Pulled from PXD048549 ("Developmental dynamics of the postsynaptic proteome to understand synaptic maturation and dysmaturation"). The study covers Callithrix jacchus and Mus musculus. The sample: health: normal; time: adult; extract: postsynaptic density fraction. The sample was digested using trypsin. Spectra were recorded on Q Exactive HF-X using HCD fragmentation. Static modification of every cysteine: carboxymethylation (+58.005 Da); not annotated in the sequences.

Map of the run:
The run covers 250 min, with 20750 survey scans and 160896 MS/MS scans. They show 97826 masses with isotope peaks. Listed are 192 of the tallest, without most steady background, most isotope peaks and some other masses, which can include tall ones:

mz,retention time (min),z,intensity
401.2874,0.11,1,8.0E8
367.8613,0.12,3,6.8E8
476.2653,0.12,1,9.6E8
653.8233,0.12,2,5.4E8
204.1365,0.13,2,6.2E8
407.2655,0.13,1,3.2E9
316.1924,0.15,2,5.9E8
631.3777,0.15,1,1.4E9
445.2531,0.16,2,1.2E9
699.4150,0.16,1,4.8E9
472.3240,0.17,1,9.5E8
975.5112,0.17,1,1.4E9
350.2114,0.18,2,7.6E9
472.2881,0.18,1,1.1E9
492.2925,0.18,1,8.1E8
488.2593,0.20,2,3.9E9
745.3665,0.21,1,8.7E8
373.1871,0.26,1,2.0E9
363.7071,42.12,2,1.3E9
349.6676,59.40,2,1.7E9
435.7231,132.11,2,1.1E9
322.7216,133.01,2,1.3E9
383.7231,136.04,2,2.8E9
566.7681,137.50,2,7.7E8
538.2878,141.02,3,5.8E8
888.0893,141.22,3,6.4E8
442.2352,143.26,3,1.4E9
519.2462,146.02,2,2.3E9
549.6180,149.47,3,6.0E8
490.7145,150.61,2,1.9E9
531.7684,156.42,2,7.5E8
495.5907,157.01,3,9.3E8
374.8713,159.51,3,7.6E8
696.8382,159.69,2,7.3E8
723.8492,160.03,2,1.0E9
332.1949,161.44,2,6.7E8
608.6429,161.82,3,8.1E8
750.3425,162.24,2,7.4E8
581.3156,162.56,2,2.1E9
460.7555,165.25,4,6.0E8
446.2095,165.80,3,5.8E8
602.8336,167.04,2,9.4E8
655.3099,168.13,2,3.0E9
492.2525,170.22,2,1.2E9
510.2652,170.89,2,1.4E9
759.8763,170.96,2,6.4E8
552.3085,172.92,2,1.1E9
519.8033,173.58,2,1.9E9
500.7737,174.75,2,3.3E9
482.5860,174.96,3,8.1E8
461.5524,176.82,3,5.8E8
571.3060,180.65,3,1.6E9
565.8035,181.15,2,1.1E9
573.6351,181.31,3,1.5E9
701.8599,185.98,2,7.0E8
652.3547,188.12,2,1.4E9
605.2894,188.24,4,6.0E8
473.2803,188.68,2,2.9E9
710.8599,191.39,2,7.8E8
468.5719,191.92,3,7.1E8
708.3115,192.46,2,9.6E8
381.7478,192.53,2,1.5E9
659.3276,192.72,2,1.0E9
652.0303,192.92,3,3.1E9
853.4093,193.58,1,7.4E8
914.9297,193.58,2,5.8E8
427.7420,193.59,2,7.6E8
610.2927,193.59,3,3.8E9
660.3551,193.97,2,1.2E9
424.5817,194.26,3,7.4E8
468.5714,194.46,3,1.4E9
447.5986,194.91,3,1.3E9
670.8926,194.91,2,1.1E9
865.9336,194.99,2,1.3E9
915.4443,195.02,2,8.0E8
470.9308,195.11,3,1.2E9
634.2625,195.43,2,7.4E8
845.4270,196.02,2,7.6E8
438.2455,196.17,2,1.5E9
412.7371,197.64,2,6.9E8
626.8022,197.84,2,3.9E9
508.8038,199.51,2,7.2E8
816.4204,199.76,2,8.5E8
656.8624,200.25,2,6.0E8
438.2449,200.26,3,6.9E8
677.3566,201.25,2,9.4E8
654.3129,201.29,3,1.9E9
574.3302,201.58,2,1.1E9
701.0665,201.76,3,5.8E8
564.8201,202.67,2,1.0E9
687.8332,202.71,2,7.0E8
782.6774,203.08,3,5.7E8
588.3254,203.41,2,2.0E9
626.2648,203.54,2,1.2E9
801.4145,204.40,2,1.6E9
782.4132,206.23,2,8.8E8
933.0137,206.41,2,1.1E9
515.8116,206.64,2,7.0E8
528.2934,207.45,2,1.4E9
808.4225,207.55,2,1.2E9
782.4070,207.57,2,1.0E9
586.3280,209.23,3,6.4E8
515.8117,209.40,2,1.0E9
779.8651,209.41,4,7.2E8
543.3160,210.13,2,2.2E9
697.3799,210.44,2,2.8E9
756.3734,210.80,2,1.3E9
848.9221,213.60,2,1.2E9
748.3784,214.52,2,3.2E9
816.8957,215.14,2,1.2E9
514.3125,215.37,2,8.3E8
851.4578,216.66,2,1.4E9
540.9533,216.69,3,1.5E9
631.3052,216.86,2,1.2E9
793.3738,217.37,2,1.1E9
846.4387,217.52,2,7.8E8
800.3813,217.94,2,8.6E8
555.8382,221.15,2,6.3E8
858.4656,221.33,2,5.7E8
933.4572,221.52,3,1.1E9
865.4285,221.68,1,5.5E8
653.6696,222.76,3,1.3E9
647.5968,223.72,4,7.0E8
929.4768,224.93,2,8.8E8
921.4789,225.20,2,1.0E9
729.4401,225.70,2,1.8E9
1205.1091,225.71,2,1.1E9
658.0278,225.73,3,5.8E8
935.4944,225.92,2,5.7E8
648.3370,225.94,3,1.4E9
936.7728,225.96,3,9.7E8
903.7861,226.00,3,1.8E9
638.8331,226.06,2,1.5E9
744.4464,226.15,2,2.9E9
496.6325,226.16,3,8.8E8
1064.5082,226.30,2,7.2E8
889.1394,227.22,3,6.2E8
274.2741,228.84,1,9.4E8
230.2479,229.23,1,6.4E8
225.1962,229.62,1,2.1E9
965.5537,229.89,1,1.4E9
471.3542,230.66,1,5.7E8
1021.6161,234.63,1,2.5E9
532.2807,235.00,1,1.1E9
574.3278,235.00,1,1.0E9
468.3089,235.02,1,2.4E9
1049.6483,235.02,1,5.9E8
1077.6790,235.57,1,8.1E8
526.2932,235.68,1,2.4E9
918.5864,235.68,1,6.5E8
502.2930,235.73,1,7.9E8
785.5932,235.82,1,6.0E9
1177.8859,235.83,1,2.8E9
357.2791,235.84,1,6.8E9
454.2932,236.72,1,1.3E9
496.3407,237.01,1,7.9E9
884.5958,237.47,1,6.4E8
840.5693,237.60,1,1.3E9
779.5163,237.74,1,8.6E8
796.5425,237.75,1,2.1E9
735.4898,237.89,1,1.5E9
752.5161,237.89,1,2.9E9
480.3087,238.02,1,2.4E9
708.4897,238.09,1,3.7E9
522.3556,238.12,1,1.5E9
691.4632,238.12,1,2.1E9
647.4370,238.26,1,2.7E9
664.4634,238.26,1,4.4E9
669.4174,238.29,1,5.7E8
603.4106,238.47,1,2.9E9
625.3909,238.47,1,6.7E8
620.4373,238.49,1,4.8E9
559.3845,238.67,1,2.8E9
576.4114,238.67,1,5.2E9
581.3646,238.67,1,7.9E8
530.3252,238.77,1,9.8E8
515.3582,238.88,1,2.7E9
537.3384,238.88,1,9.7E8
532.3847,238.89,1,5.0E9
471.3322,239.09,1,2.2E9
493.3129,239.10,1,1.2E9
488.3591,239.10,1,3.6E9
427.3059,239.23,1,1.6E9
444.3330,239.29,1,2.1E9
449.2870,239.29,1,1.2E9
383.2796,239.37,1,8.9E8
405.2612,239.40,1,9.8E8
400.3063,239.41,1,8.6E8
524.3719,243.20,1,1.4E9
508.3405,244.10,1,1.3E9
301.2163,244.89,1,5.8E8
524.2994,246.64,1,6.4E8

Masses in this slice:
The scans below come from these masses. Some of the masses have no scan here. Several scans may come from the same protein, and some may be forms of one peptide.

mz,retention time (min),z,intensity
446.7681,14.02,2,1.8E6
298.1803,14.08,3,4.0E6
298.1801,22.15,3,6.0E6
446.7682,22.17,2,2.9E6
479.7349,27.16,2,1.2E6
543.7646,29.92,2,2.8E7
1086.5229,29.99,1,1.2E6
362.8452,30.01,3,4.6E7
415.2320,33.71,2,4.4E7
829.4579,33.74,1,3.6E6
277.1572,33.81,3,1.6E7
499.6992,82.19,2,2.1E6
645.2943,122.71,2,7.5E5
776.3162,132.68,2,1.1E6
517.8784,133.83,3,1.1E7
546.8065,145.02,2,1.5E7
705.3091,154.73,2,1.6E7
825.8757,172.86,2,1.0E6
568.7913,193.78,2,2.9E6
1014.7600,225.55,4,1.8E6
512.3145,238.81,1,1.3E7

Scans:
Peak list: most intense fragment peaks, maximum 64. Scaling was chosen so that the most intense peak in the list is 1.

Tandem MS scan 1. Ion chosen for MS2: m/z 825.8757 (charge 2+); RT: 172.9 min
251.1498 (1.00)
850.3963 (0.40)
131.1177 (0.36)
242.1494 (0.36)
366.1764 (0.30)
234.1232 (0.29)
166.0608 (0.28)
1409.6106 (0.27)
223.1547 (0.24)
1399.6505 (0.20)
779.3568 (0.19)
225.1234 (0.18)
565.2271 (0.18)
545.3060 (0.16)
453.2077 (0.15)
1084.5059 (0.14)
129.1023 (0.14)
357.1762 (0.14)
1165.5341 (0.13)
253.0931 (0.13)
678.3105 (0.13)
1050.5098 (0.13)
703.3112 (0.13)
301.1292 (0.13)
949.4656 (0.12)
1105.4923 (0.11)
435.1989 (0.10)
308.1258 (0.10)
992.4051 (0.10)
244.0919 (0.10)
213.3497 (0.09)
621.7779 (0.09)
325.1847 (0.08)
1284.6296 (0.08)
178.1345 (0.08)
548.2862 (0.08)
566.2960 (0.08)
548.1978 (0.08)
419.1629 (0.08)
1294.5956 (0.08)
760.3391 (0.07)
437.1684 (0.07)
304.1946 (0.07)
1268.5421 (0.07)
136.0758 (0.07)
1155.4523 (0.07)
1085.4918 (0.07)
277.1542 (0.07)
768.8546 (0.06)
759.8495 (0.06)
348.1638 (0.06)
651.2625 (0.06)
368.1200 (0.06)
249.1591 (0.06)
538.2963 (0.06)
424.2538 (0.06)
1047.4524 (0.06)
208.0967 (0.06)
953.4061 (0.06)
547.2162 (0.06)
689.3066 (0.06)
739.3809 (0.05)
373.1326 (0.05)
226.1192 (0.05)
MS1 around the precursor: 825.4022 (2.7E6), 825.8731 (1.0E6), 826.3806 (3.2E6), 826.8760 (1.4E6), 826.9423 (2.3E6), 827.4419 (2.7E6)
Best match: LQDEDTVATLQECK [near certain, 99%]
Ions assigned: 129.1023 y1-H2O, 225.1234 b2-NH3, 242.1494 b2, 308.1258 y2, 357.1762 b3, 373.1326 int(QDE), 419.1629 y3-H2O, 437.1684 y3, 547.2162 y4-H2O, 548.1978 y4-NH3, 565.2271 y4, 678.3105 y5, 779.3568 y6, 850.3963 y7, 949.4656 y8, 1050.5098 y9, 1165.5341 y10, 1409.6106 y12

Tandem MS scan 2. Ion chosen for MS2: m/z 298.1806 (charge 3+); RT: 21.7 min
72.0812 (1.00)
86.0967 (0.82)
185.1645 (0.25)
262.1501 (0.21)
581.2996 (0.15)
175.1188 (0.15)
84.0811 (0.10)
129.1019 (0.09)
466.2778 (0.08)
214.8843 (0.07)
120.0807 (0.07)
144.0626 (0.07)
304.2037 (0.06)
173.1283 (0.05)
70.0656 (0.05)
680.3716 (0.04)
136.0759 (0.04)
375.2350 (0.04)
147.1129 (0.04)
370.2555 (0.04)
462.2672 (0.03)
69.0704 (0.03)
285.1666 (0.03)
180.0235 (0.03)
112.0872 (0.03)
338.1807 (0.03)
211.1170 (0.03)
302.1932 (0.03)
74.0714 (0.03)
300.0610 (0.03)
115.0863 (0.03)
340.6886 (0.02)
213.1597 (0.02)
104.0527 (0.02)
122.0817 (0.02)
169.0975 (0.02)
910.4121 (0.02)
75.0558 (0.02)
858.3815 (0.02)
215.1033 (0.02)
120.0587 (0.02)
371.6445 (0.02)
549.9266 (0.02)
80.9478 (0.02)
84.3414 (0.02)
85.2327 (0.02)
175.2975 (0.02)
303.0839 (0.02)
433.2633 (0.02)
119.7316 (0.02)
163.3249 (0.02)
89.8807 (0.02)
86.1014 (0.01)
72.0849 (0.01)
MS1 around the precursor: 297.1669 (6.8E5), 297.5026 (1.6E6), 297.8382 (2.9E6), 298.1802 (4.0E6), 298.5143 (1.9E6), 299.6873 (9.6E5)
Best match: VIVDKYR [near certain, 98%]
Ions assigned: 72.0812 V immonium, 84.0811 K-NH3 immonium, 86.0967 L/I immonium, 112.0872 R-NH3 immonium, 136.0759 Y immonium, 175.1188 y1, 185.1645 a2, 213.1597 b2, 215.1033 int(VD), 338.1807 y2, 340.6886 y5²⁺, 466.2778 y3, 581.2996 y4, 680.3716 y5

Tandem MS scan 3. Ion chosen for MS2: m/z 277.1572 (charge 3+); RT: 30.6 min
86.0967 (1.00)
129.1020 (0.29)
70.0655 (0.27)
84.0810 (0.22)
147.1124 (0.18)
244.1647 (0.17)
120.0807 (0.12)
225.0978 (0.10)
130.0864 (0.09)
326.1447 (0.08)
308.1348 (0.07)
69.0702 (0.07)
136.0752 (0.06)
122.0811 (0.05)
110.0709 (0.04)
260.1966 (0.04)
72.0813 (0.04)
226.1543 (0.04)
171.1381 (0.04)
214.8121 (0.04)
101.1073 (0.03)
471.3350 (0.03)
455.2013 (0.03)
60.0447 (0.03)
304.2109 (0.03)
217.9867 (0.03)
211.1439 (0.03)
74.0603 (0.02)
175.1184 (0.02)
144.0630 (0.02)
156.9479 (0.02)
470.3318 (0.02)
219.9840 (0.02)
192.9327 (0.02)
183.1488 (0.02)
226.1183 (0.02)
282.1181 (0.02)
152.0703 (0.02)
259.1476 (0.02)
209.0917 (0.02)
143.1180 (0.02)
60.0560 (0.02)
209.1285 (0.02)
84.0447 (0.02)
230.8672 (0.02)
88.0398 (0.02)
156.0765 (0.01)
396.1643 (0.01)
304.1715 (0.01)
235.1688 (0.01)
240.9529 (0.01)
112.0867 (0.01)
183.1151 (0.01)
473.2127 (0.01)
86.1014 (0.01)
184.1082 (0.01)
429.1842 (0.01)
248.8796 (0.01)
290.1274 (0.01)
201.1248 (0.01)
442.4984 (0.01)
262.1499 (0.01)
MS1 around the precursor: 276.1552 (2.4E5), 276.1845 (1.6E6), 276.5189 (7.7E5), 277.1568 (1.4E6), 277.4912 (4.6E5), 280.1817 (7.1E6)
Best match: SHTFLPK [very likely, 95%]
Ions assigned: 60.0447 a1, 70.0655 P immonium, 74.0603 y1²⁺, 84.0810 K-NH3 immonium, 86.0967 L/I immonium, 101.1073 K immonium, 110.0709 H immonium, 120.0807 F immonium, 129.1020 y1-H2O, 130.0864 y1-NH3, 147.1124 y1, 183.1488 int(LP-CO), 211.1439 int(LP), 225.0978 b2, 226.1543 y2-H2O, 244.1647 y2, 308.1348 b3-H2O, 326.1447 b3, 455.2013 b4-H2O, 473.2127 b4

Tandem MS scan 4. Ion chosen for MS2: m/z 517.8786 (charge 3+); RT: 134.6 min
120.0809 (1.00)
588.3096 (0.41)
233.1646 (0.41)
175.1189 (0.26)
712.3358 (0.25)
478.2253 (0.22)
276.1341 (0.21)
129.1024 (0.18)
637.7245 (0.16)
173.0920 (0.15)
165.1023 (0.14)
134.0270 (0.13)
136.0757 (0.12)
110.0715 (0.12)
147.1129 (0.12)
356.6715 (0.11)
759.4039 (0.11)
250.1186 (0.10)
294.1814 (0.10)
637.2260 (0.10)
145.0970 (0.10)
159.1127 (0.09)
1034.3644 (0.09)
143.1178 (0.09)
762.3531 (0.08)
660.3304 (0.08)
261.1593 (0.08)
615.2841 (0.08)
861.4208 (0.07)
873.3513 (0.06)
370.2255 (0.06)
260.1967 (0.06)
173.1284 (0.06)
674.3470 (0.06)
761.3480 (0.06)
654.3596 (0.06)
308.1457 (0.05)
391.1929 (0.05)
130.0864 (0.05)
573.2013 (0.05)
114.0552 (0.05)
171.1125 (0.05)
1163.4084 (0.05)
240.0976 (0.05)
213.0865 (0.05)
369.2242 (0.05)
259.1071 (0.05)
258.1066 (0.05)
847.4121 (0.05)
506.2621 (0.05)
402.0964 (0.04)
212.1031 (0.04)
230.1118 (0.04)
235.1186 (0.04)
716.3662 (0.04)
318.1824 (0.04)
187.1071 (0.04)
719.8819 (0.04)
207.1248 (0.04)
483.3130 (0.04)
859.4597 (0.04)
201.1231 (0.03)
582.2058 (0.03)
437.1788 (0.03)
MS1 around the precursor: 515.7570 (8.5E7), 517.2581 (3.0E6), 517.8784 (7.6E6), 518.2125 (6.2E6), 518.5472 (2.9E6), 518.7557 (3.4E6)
Best match: LFQECCPHSTDR [near certain, 99%]
Ions assigned: 110.0715 H immonium, 120.0809 F immonium, 175.1189 y1, 207.1248 int(PH-CO), 230.1118 int(QE-CO), 233.1646 a2, 235.1186 int(PH), 240.0976 int(QE-H2O), 258.1066 int(QE), 261.1593 b2, 276.1341 int(FQ), 308.1457 y5²⁺, 356.6715 y6²⁺, 391.1929 y3, 437.1788 y7²⁺, 478.2253 y4, 573.2013 y9-H2O²⁺, 582.2058 y9²⁺, 615.2841 y5, 637.2260 y10-H2O²⁺, 637.7245 y10-NH3²⁺, 712.3358 y6, 873.3513 y7, 1034.3644 y8, 1163.4084 y9

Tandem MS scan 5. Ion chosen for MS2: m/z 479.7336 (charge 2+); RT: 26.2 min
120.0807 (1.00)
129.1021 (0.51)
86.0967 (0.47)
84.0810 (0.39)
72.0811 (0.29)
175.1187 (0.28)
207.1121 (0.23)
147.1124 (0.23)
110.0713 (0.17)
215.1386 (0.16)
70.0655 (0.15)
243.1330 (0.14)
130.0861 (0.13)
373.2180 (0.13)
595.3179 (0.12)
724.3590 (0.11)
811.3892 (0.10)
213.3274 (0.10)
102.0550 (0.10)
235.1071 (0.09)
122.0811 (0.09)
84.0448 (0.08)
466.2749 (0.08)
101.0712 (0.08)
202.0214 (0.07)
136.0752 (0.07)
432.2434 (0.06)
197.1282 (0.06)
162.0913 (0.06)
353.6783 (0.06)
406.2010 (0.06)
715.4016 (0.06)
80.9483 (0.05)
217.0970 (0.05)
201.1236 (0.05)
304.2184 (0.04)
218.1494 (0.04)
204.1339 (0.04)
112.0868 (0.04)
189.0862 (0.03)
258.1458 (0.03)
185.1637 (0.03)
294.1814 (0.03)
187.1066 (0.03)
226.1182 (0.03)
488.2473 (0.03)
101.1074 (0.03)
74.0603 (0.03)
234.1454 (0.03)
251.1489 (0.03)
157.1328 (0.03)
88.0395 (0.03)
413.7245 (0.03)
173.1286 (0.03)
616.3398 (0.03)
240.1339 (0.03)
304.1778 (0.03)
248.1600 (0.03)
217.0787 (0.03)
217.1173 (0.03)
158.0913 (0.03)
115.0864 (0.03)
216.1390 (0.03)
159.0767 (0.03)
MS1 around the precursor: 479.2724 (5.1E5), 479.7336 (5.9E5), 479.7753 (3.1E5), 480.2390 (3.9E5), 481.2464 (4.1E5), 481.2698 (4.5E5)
Best match: FSEEYKR [near certain, 98%]
Ions assigned: 84.0448 E-H2O immonium, 84.0810 K-NH3 immonium, 101.1074 K immonium, 102.0550 E immonium, 112.0868 R-NH3 immonium, 120.0807 F immonium, 136.0752 Y immonium, 158.0913 y1-NH3, 175.1187 y1, 207.1121 a2, 217.0970 b2-H2O, 235.1071 b2, 353.6783 y5-H2O²⁺, 406.2010 y6²⁺, 466.2749 y3, 595.3179 y4, 724.3590 y5, 811.3892 y6

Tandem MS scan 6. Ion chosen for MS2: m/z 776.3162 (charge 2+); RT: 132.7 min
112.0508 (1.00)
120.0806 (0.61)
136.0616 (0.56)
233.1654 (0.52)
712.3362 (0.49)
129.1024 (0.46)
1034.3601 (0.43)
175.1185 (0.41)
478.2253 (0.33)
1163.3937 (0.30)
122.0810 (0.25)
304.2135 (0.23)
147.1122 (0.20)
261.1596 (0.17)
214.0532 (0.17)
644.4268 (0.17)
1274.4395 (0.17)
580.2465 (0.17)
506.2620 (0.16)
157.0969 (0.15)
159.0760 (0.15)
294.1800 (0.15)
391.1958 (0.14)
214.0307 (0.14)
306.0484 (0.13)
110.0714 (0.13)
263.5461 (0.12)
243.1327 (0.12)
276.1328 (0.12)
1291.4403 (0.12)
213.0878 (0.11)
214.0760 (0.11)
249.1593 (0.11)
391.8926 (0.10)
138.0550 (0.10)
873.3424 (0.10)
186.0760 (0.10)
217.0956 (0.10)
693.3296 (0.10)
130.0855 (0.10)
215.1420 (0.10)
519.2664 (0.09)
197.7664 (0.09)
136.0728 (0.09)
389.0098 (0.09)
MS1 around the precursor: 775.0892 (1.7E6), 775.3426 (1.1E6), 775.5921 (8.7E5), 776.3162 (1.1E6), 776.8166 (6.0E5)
Same neutral mass as scan 4, in a different charge state, but 2 min earlier. Recurring here: scan 4's b2, y1, y3, y4, y6, y7, y8 and y9.
Best match: LFQECCPHSTDR [near certain, 99%]
Ions assigned: 110.0714 H immonium, 120.0806 F immonium, 175.1185 y1, 233.1654 a2, 261.1596 b2, 391.1958 y3, 478.2253 y4, 712.3362 y6, 873.3424 y7, 1034.3601 y8, 1163.3937 y9, 1274.4395 y10-NH3

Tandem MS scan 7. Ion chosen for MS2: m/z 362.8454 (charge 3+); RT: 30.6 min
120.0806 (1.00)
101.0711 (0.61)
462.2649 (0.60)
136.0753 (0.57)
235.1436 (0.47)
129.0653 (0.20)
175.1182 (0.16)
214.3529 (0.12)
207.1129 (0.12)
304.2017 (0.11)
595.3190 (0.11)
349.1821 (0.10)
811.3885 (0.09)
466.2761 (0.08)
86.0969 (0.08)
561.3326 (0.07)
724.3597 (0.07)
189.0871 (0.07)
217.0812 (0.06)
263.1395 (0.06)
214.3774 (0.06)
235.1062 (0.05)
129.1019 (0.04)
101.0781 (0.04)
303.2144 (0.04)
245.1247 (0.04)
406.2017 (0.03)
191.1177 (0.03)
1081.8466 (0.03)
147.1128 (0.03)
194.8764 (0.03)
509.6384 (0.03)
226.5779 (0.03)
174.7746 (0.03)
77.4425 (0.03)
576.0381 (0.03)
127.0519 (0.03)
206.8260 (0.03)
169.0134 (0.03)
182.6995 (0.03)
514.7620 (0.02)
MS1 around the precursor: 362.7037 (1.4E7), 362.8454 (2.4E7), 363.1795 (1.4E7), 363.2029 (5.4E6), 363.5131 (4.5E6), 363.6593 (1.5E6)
Compared with scan 5, the neutral mass is about 128.06 Da heavier. Recurring here: scan 5's y1, y3, y4, y5, y6 and y6²⁺.
Best match: GAFSEEYKR [near certain, 99%]
Ions assigned: 101.0711 a2, 120.0806 F immonium, 129.0653 b2, 136.0753 Y immonium, 175.1182 y1, 189.0871 int(SE-CO), 207.1129 int(FS-CO), 217.0812 int(SE), 235.1062 int(FS), 303.2144 y2, 406.2017 y6²⁺, 466.2761 y3, 595.3190 y4, 724.3597 y5, 811.3885 y6

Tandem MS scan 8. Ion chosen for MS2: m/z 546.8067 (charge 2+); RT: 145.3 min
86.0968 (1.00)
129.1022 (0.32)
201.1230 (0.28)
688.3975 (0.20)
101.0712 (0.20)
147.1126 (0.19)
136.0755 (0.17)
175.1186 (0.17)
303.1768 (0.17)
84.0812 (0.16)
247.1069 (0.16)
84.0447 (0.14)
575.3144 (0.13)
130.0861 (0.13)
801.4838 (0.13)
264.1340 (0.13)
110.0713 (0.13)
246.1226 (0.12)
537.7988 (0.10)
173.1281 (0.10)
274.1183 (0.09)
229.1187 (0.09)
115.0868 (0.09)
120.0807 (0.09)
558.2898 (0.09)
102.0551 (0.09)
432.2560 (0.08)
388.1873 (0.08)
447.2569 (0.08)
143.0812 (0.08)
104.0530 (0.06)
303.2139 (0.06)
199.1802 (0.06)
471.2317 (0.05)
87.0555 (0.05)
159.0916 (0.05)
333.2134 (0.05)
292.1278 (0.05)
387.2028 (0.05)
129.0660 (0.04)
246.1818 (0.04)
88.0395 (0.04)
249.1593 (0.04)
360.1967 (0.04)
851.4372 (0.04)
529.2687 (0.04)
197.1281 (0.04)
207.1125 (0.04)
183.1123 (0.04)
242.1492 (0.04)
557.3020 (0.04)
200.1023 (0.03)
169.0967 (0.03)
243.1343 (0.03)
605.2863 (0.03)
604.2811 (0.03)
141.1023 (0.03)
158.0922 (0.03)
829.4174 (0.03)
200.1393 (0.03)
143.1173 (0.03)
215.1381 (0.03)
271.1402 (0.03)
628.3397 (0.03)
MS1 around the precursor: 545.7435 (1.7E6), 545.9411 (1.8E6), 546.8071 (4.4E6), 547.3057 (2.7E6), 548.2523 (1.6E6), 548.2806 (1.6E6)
Best match: QYLLQNSVK [near certain, 99%]
Ions assigned: 84.0447 Q-NH3 immonium, 84.0812 K-NH3 immonium, 86.0968 L/I immonium, 87.0555 N immonium, 101.0712 a1, 129.1022 y1-H2O, 130.0861 y1-NH3, 136.0755 Y immonium, 147.1126 y1, 242.1492 int(LQ), 246.1818 y2, 264.1340 a2, 274.1183 b2-H2O, 292.1278 b2, 333.2134 y3, 387.2028 b3-H2O, 388.1873 b3-NH3, 447.2569 y4, 537.7988 precursor-H2O²⁺, 557.3020 y5-H2O, 558.2898 y5-NH3, 575.3144 y5, 628.3397 b5-H2O, 688.3975 y6, 801.4838 y7, 829.4174 b7-H2O

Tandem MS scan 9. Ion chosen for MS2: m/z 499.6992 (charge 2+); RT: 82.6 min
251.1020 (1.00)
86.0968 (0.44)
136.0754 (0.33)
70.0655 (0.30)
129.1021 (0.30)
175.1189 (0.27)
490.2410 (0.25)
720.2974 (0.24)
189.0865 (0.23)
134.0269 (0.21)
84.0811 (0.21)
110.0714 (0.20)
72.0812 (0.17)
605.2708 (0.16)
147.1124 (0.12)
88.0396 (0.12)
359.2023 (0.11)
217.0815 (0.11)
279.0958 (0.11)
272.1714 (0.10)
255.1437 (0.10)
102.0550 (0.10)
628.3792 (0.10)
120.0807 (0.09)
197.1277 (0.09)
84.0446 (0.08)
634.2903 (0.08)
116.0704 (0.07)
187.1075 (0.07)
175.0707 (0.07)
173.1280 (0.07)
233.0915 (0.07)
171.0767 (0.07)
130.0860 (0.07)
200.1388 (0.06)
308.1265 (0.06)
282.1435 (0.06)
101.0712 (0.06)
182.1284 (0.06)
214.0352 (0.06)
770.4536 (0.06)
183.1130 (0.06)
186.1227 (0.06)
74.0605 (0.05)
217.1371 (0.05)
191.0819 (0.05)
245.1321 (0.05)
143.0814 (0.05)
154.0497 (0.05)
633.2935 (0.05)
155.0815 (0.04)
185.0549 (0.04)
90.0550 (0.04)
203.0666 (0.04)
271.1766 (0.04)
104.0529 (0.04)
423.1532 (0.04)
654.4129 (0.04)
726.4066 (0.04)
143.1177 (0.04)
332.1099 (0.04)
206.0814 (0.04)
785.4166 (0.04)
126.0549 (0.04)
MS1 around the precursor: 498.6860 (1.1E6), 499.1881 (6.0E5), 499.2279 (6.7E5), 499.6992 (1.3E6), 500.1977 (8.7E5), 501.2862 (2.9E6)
Best match: DYDDMSPR [near certain, 99%]
Ions assigned: 70.0655 P immonium, 88.0396 a1, 104.0529 M immonium, 136.0754 Y immonium, 175.1189 y1, 251.1020 a2, 255.1437 y2-NH3, 272.1714 y2, 279.0958 b2, 359.2023 y3, 490.2410 y4, 605.2708 y5, 720.2974 y6

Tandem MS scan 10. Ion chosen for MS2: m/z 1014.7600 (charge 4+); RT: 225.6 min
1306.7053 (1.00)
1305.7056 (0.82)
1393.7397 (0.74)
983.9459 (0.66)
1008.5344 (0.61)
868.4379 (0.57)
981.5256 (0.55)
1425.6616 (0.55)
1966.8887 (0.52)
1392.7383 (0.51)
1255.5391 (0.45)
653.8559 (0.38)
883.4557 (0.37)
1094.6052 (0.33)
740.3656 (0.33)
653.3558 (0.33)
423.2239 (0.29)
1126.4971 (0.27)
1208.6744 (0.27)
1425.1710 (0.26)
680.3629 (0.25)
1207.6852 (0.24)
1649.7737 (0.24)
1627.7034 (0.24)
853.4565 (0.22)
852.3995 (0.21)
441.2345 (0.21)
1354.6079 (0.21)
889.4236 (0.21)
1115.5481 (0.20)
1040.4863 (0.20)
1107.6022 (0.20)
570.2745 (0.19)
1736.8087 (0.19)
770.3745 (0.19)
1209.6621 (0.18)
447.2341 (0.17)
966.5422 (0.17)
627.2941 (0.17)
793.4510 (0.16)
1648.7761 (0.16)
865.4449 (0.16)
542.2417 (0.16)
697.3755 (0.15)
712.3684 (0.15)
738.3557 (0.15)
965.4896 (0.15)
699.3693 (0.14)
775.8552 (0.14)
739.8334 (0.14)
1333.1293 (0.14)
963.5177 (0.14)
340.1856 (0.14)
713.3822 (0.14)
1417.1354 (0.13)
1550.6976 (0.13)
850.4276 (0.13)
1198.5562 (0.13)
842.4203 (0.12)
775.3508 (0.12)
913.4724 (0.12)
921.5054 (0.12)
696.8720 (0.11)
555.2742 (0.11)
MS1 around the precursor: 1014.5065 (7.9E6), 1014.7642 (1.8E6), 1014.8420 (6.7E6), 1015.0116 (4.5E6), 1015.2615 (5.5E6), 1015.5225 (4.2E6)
Best match: IIPTLEEGLQLPSPTATSQLPLESDAVECLNYQHYK [very likely, 90%]
Ions assigned: 340.1856 int(PLE), 441.2345 int(PTLE), 447.2341 y3, 542.2417 int(PLESD), 555.2742 int(PSPTAT), 570.2745 int(PTLEE), 627.2941 int(PTLEEG), 738.3557 y5, 852.3995 y6, 965.4896 y7, 966.5422 b9, 983.9459 y16²⁺, 1040.4863 y17²⁺, 1094.6052 b10, 1126.4971 y8, 1198.5562 y20²⁺, 1207.6852 b11, 1255.5391 y9, 1333.1293 y23²⁺, 1354.6079 y10, 1425.1710 y25²⁺, 1425.6616 y25²⁺ isotope, 1627.7034 y13, 1966.8887 y16

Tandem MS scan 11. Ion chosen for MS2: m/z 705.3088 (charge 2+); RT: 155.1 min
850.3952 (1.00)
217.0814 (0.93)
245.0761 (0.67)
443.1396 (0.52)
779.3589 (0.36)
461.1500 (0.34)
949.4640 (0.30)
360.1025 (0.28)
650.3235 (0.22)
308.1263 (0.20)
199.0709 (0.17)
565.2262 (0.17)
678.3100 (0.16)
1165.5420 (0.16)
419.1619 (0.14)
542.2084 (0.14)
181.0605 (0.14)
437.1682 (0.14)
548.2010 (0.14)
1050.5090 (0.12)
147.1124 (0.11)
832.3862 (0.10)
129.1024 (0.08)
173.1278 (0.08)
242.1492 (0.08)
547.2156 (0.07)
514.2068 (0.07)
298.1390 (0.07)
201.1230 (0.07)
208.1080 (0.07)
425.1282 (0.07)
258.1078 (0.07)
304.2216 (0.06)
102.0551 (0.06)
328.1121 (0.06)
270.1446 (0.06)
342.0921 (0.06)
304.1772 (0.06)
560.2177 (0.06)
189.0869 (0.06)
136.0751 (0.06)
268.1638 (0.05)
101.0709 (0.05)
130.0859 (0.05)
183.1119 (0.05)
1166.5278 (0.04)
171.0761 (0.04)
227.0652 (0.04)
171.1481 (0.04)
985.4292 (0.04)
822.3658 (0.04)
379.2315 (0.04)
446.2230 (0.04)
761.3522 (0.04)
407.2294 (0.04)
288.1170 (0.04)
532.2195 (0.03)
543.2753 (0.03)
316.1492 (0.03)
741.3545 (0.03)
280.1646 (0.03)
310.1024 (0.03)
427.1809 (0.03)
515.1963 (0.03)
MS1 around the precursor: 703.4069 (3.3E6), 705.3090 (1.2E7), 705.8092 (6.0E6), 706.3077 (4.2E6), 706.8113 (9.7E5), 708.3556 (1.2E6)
Against scan 1, this peptide measures about 241.13 Da lighter. Shared peaks include scan 1's y3, y4, y5, y6, y7, y8, y9 and y10.
Best match: DEDTVATLQECK [near certain, 99%]
Ions assigned: 101.0709 Q immonium, 102.0551 E immonium, 129.1024 y1-H2O, 130.0859 y1-NH3, 147.1124 y1, 173.1278 int(TV-CO), 183.1119 int(TV-H2O), 201.1230 int(TV), 217.0814 a2, 227.0652 b2-H2O, 242.1492 int(LQ), 245.0761 b2, 258.1078 int(QE), 298.1390 int(DTV-H2O), 308.1263 y2, 316.1492 int(DTV), 342.0921 b3-H2O, 360.1025 b3, 419.1619 y3-H2O, 437.1682 y3, 443.1396 b4-H2O, 461.1500 b4, 532.2195 a5, 542.2084 b5-H2O, 547.2156 y4-H2O, 548.2010 y4-NH3, 560.2177 b5, 565.2262 y4, 678.3100 y5, 761.3522 y6-H2O, 779.3589 y6, 832.3862 y7-H2O, 850.3952 y7, 949.4640 y8, 1050.5090 y9, 1165.5420 y10

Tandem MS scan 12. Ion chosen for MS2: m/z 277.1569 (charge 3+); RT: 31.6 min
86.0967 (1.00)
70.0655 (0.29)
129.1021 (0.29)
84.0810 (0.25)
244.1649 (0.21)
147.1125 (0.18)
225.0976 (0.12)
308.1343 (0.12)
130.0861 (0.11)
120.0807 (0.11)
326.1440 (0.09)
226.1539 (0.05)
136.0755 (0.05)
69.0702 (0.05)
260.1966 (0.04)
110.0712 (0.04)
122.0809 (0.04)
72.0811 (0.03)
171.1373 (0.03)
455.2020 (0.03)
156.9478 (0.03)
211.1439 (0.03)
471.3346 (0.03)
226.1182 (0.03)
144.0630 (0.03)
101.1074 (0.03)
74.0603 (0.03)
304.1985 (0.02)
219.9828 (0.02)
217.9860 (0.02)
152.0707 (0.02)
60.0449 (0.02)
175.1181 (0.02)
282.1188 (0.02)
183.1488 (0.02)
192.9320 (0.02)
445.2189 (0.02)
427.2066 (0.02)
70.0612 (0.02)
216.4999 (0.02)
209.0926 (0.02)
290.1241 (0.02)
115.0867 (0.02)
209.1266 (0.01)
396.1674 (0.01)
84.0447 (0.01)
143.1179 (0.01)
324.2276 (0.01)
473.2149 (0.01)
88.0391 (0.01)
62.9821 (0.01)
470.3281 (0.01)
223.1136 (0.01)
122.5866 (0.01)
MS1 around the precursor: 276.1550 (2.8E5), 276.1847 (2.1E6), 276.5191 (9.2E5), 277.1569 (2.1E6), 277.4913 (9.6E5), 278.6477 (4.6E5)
Same precursor as scan 3. Shared peaks include that scan's b2, b3, b4, y1, y1²⁺ and y2.
Best match: SHTFLPK [very likely, 95%]
Ions assigned: 60.0449 a1, 70.0655 P immonium, 74.0603 y1²⁺, 84.0810 K-NH3 immonium, 86.0967 L/I immonium, 101.1074 K immonium, 110.0712 H immonium, 120.0807 F immonium, 122.5866 y2²⁺, 129.1021 y1-H2O, 130.0861 y1-NH3, 147.1125 y1, 183.1488 int(LP-CO), 211.1439 int(LP), 225.0976 b2, 226.1539 y2-H2O, 244.1649 y2, 308.1343 b3-H2O, 326.1440 b3, 445.2189 a4, 455.2020 b4-H2O, 473.2149 b4

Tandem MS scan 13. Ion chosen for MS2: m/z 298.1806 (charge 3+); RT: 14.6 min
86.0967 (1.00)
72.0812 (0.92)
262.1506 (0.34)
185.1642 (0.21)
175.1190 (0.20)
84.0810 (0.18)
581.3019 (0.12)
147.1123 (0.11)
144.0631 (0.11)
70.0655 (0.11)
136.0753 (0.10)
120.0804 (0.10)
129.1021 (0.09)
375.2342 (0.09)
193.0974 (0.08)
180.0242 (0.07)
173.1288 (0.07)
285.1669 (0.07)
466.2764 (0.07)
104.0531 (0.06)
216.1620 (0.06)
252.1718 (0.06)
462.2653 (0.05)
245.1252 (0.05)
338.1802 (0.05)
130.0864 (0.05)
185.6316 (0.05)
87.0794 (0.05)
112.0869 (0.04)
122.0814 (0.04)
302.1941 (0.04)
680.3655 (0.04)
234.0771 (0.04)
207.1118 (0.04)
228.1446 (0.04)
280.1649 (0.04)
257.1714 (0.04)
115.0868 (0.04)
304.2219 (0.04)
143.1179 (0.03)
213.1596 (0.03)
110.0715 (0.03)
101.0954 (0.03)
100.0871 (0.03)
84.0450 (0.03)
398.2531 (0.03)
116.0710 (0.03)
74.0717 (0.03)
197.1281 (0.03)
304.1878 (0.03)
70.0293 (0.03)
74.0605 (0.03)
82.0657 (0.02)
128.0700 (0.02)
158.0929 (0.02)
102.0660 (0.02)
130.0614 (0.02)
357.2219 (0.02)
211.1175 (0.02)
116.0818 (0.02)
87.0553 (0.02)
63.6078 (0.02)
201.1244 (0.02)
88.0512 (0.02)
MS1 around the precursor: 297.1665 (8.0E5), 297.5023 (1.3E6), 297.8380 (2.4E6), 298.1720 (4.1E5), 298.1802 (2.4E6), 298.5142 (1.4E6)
Same precursor as scan 2, but 7 min earlier. The peaks in common include that scan's b2, y1, y2, y3, y4 and y5.
Best match: VIVDKYR [near certain, 98%]
Ions assigned: 72.0812 V immonium, 84.0810 K-NH3 immonium, 86.0967 L/I immonium, 112.0869 R-NH3 immonium, 136.0753 Y immonium, 158.0929 y1-NH3, 175.1190 y1, 185.1642 a2, 213.1596 b2, 338.1802 y2, 466.2764 y3, 581.3019 y4, 680.3655 y5

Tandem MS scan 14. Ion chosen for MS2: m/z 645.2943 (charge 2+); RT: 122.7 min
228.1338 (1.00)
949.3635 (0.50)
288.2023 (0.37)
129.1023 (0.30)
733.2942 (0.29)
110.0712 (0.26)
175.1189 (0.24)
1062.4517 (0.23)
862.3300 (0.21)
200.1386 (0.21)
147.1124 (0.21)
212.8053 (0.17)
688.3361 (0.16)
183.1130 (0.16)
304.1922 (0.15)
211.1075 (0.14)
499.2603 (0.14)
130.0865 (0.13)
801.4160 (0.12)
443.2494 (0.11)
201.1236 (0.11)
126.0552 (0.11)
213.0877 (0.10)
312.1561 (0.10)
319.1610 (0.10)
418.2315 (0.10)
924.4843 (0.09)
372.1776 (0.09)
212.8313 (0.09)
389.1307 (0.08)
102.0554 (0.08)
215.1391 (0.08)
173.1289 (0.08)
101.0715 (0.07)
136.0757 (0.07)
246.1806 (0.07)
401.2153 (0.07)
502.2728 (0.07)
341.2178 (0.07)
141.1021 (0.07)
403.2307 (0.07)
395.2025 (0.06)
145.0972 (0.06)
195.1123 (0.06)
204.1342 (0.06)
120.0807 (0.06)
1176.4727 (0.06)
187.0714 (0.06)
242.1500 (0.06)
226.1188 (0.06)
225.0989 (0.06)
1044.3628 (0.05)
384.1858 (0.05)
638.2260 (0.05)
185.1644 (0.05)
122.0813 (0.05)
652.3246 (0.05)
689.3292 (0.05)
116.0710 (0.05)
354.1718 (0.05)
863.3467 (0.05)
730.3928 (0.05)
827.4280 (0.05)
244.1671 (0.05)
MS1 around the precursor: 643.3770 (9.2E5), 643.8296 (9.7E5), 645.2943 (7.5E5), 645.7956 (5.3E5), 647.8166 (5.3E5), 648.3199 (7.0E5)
Best match: INISEGNCPER [near certain, 99%]
Ions assigned: 102.0554 E immonium, 175.1189 y1, 200.1386 a2, 211.1075 b2-NH3, 228.1338 b2, 341.2178 b3, 384.1858 y3-NH3, 401.2153 y3, 733.2942 y6, 862.3300 y7, 949.3635 y8, 1062.4517 y9

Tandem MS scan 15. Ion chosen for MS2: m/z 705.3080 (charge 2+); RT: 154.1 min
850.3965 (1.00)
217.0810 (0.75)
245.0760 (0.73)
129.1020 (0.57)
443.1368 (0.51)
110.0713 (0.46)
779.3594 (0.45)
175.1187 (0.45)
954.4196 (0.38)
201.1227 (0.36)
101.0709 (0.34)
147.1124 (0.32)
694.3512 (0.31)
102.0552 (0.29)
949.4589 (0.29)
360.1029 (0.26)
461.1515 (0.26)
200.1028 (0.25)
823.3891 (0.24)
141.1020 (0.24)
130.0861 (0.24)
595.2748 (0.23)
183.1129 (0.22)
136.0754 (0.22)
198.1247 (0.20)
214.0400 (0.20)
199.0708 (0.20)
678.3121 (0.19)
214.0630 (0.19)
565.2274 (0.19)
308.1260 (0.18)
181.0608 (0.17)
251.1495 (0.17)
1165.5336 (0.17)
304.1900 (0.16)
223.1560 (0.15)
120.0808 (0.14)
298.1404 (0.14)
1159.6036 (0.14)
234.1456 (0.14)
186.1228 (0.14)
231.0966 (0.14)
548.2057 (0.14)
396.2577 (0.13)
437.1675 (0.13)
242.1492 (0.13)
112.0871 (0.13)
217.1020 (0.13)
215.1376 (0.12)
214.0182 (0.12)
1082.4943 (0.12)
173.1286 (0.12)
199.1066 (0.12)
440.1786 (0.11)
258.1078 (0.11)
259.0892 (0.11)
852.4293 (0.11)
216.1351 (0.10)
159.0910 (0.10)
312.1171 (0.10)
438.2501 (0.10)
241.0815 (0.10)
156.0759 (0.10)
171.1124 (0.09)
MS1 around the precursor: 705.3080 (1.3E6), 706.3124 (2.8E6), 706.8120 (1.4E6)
The same precursor as scan 11. Recurring here: scan 11's y2, y3, y4, y5, y6, y7, y8 and y10.
Best match: DEDTVATLQECK [near certain, 99%]
Ions assigned: 101.0709 Q immonium, 102.0552 E immonium, 129.1020 y1-H2O, 130.0861 y1-NH3, 147.1124 y1, 217.0810 a2, 245.0760 b2, 308.1260 y2, 360.1029 b3, 437.1675 y3, 443.1368 b4-H2O, 461.1515 b4, 548.2057 y4-NH3, 565.2274 y4, 678.3121 y5, 779.3594 y6, 850.3965 y7, 949.4589 y8, 1165.5336 y10

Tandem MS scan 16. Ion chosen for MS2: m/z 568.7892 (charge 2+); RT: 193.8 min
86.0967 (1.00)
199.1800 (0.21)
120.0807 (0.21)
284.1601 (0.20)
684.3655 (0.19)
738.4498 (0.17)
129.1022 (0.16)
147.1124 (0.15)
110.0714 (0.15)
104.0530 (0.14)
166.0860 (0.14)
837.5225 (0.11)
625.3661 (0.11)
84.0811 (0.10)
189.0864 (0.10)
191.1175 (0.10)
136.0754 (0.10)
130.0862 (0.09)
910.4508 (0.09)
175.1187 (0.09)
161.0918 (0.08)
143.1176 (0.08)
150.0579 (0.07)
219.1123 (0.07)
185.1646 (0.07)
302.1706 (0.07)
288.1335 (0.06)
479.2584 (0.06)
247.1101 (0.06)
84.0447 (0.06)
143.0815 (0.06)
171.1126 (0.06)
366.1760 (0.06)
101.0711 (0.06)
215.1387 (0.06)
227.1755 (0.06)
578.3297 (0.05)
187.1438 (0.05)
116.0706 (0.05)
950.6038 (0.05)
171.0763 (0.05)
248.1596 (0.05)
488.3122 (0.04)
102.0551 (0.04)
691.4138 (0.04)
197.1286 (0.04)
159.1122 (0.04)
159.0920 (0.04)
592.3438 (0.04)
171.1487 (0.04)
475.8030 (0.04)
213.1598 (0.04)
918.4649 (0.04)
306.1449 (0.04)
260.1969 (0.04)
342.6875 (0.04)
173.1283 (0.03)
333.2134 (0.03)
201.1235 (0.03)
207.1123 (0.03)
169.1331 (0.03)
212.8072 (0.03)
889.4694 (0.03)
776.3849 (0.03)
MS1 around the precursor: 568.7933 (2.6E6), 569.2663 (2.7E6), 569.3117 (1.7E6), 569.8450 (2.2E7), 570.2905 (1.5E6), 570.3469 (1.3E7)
Best match: AFSFPVSPER [very likely, 90%]
Ions assigned: 84.0447 E-H2O immonium, 102.0551 E immonium, 120.0807 F immonium, 175.1187 y1, 191.1175 a2, 219.1123 b2, 288.1335 b3-H2O, 306.1449 b3, 342.6875 y6²⁺, 684.3655 y6, 918.4649 y8

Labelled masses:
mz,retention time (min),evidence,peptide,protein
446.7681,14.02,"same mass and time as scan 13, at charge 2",VIVDKYR,CNP
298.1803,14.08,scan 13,VIVDKYR,CNP
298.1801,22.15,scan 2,VIVDKYR,CNP
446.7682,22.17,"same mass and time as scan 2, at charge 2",VIVDKYR,CNP
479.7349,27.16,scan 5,FSEEYKR,CNP
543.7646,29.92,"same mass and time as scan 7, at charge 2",GAFSEEYKR,CNP
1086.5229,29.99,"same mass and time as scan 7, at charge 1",GAFSEEYKR,CNP
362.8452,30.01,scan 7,GAFSEEYKR,CNP
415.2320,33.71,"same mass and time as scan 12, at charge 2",SHTFLPK,CNP
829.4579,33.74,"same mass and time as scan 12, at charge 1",SHTFLPK,CNP
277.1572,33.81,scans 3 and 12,SHTFLPK,CNP
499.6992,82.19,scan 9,DYDDMSPR,Hnrnpk
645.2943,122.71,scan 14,INISEGNCPER,Pcbp2 (or a close relative)
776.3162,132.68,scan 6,LFQECCPHSTDR,Hnrnpk
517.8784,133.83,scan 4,LFQECCPHSTDR,Hnrnpk
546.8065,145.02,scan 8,QYLLQNSVK,Hnrnpk
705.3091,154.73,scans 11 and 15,DEDTVATLQECK,CNP
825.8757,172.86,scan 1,LQDEDTVATLQECK,CNP
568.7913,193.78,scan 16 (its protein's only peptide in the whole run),AFSFPVSPER,Dact3 (rests on one peptide)
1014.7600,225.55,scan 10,IIPTLEEGLQLPSPTATSQLPLESDAVECLNYQHYK,Hnrnpk
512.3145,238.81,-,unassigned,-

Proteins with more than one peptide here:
- Scans 1, 2, 3, 5, 7, 11, 12, 13 and 15: 6 peptides of 2',3'-cyclic-nucleotide 3'-phosphodiesterase (CNP, A0A8I3X301). These scans cover residues 91-97, 119-132, 151-157 and 176-184 of its 503 residues.
- Scans 4, 6, 8, 9 and 10: 4 peptides of Heterogeneous nuclear ribonucleoprotein K (Hnrnpk, P61979, Mus musculus). These scans cover residues 104-139, 180-191, 279-286 and 448-456 of its 463 residues.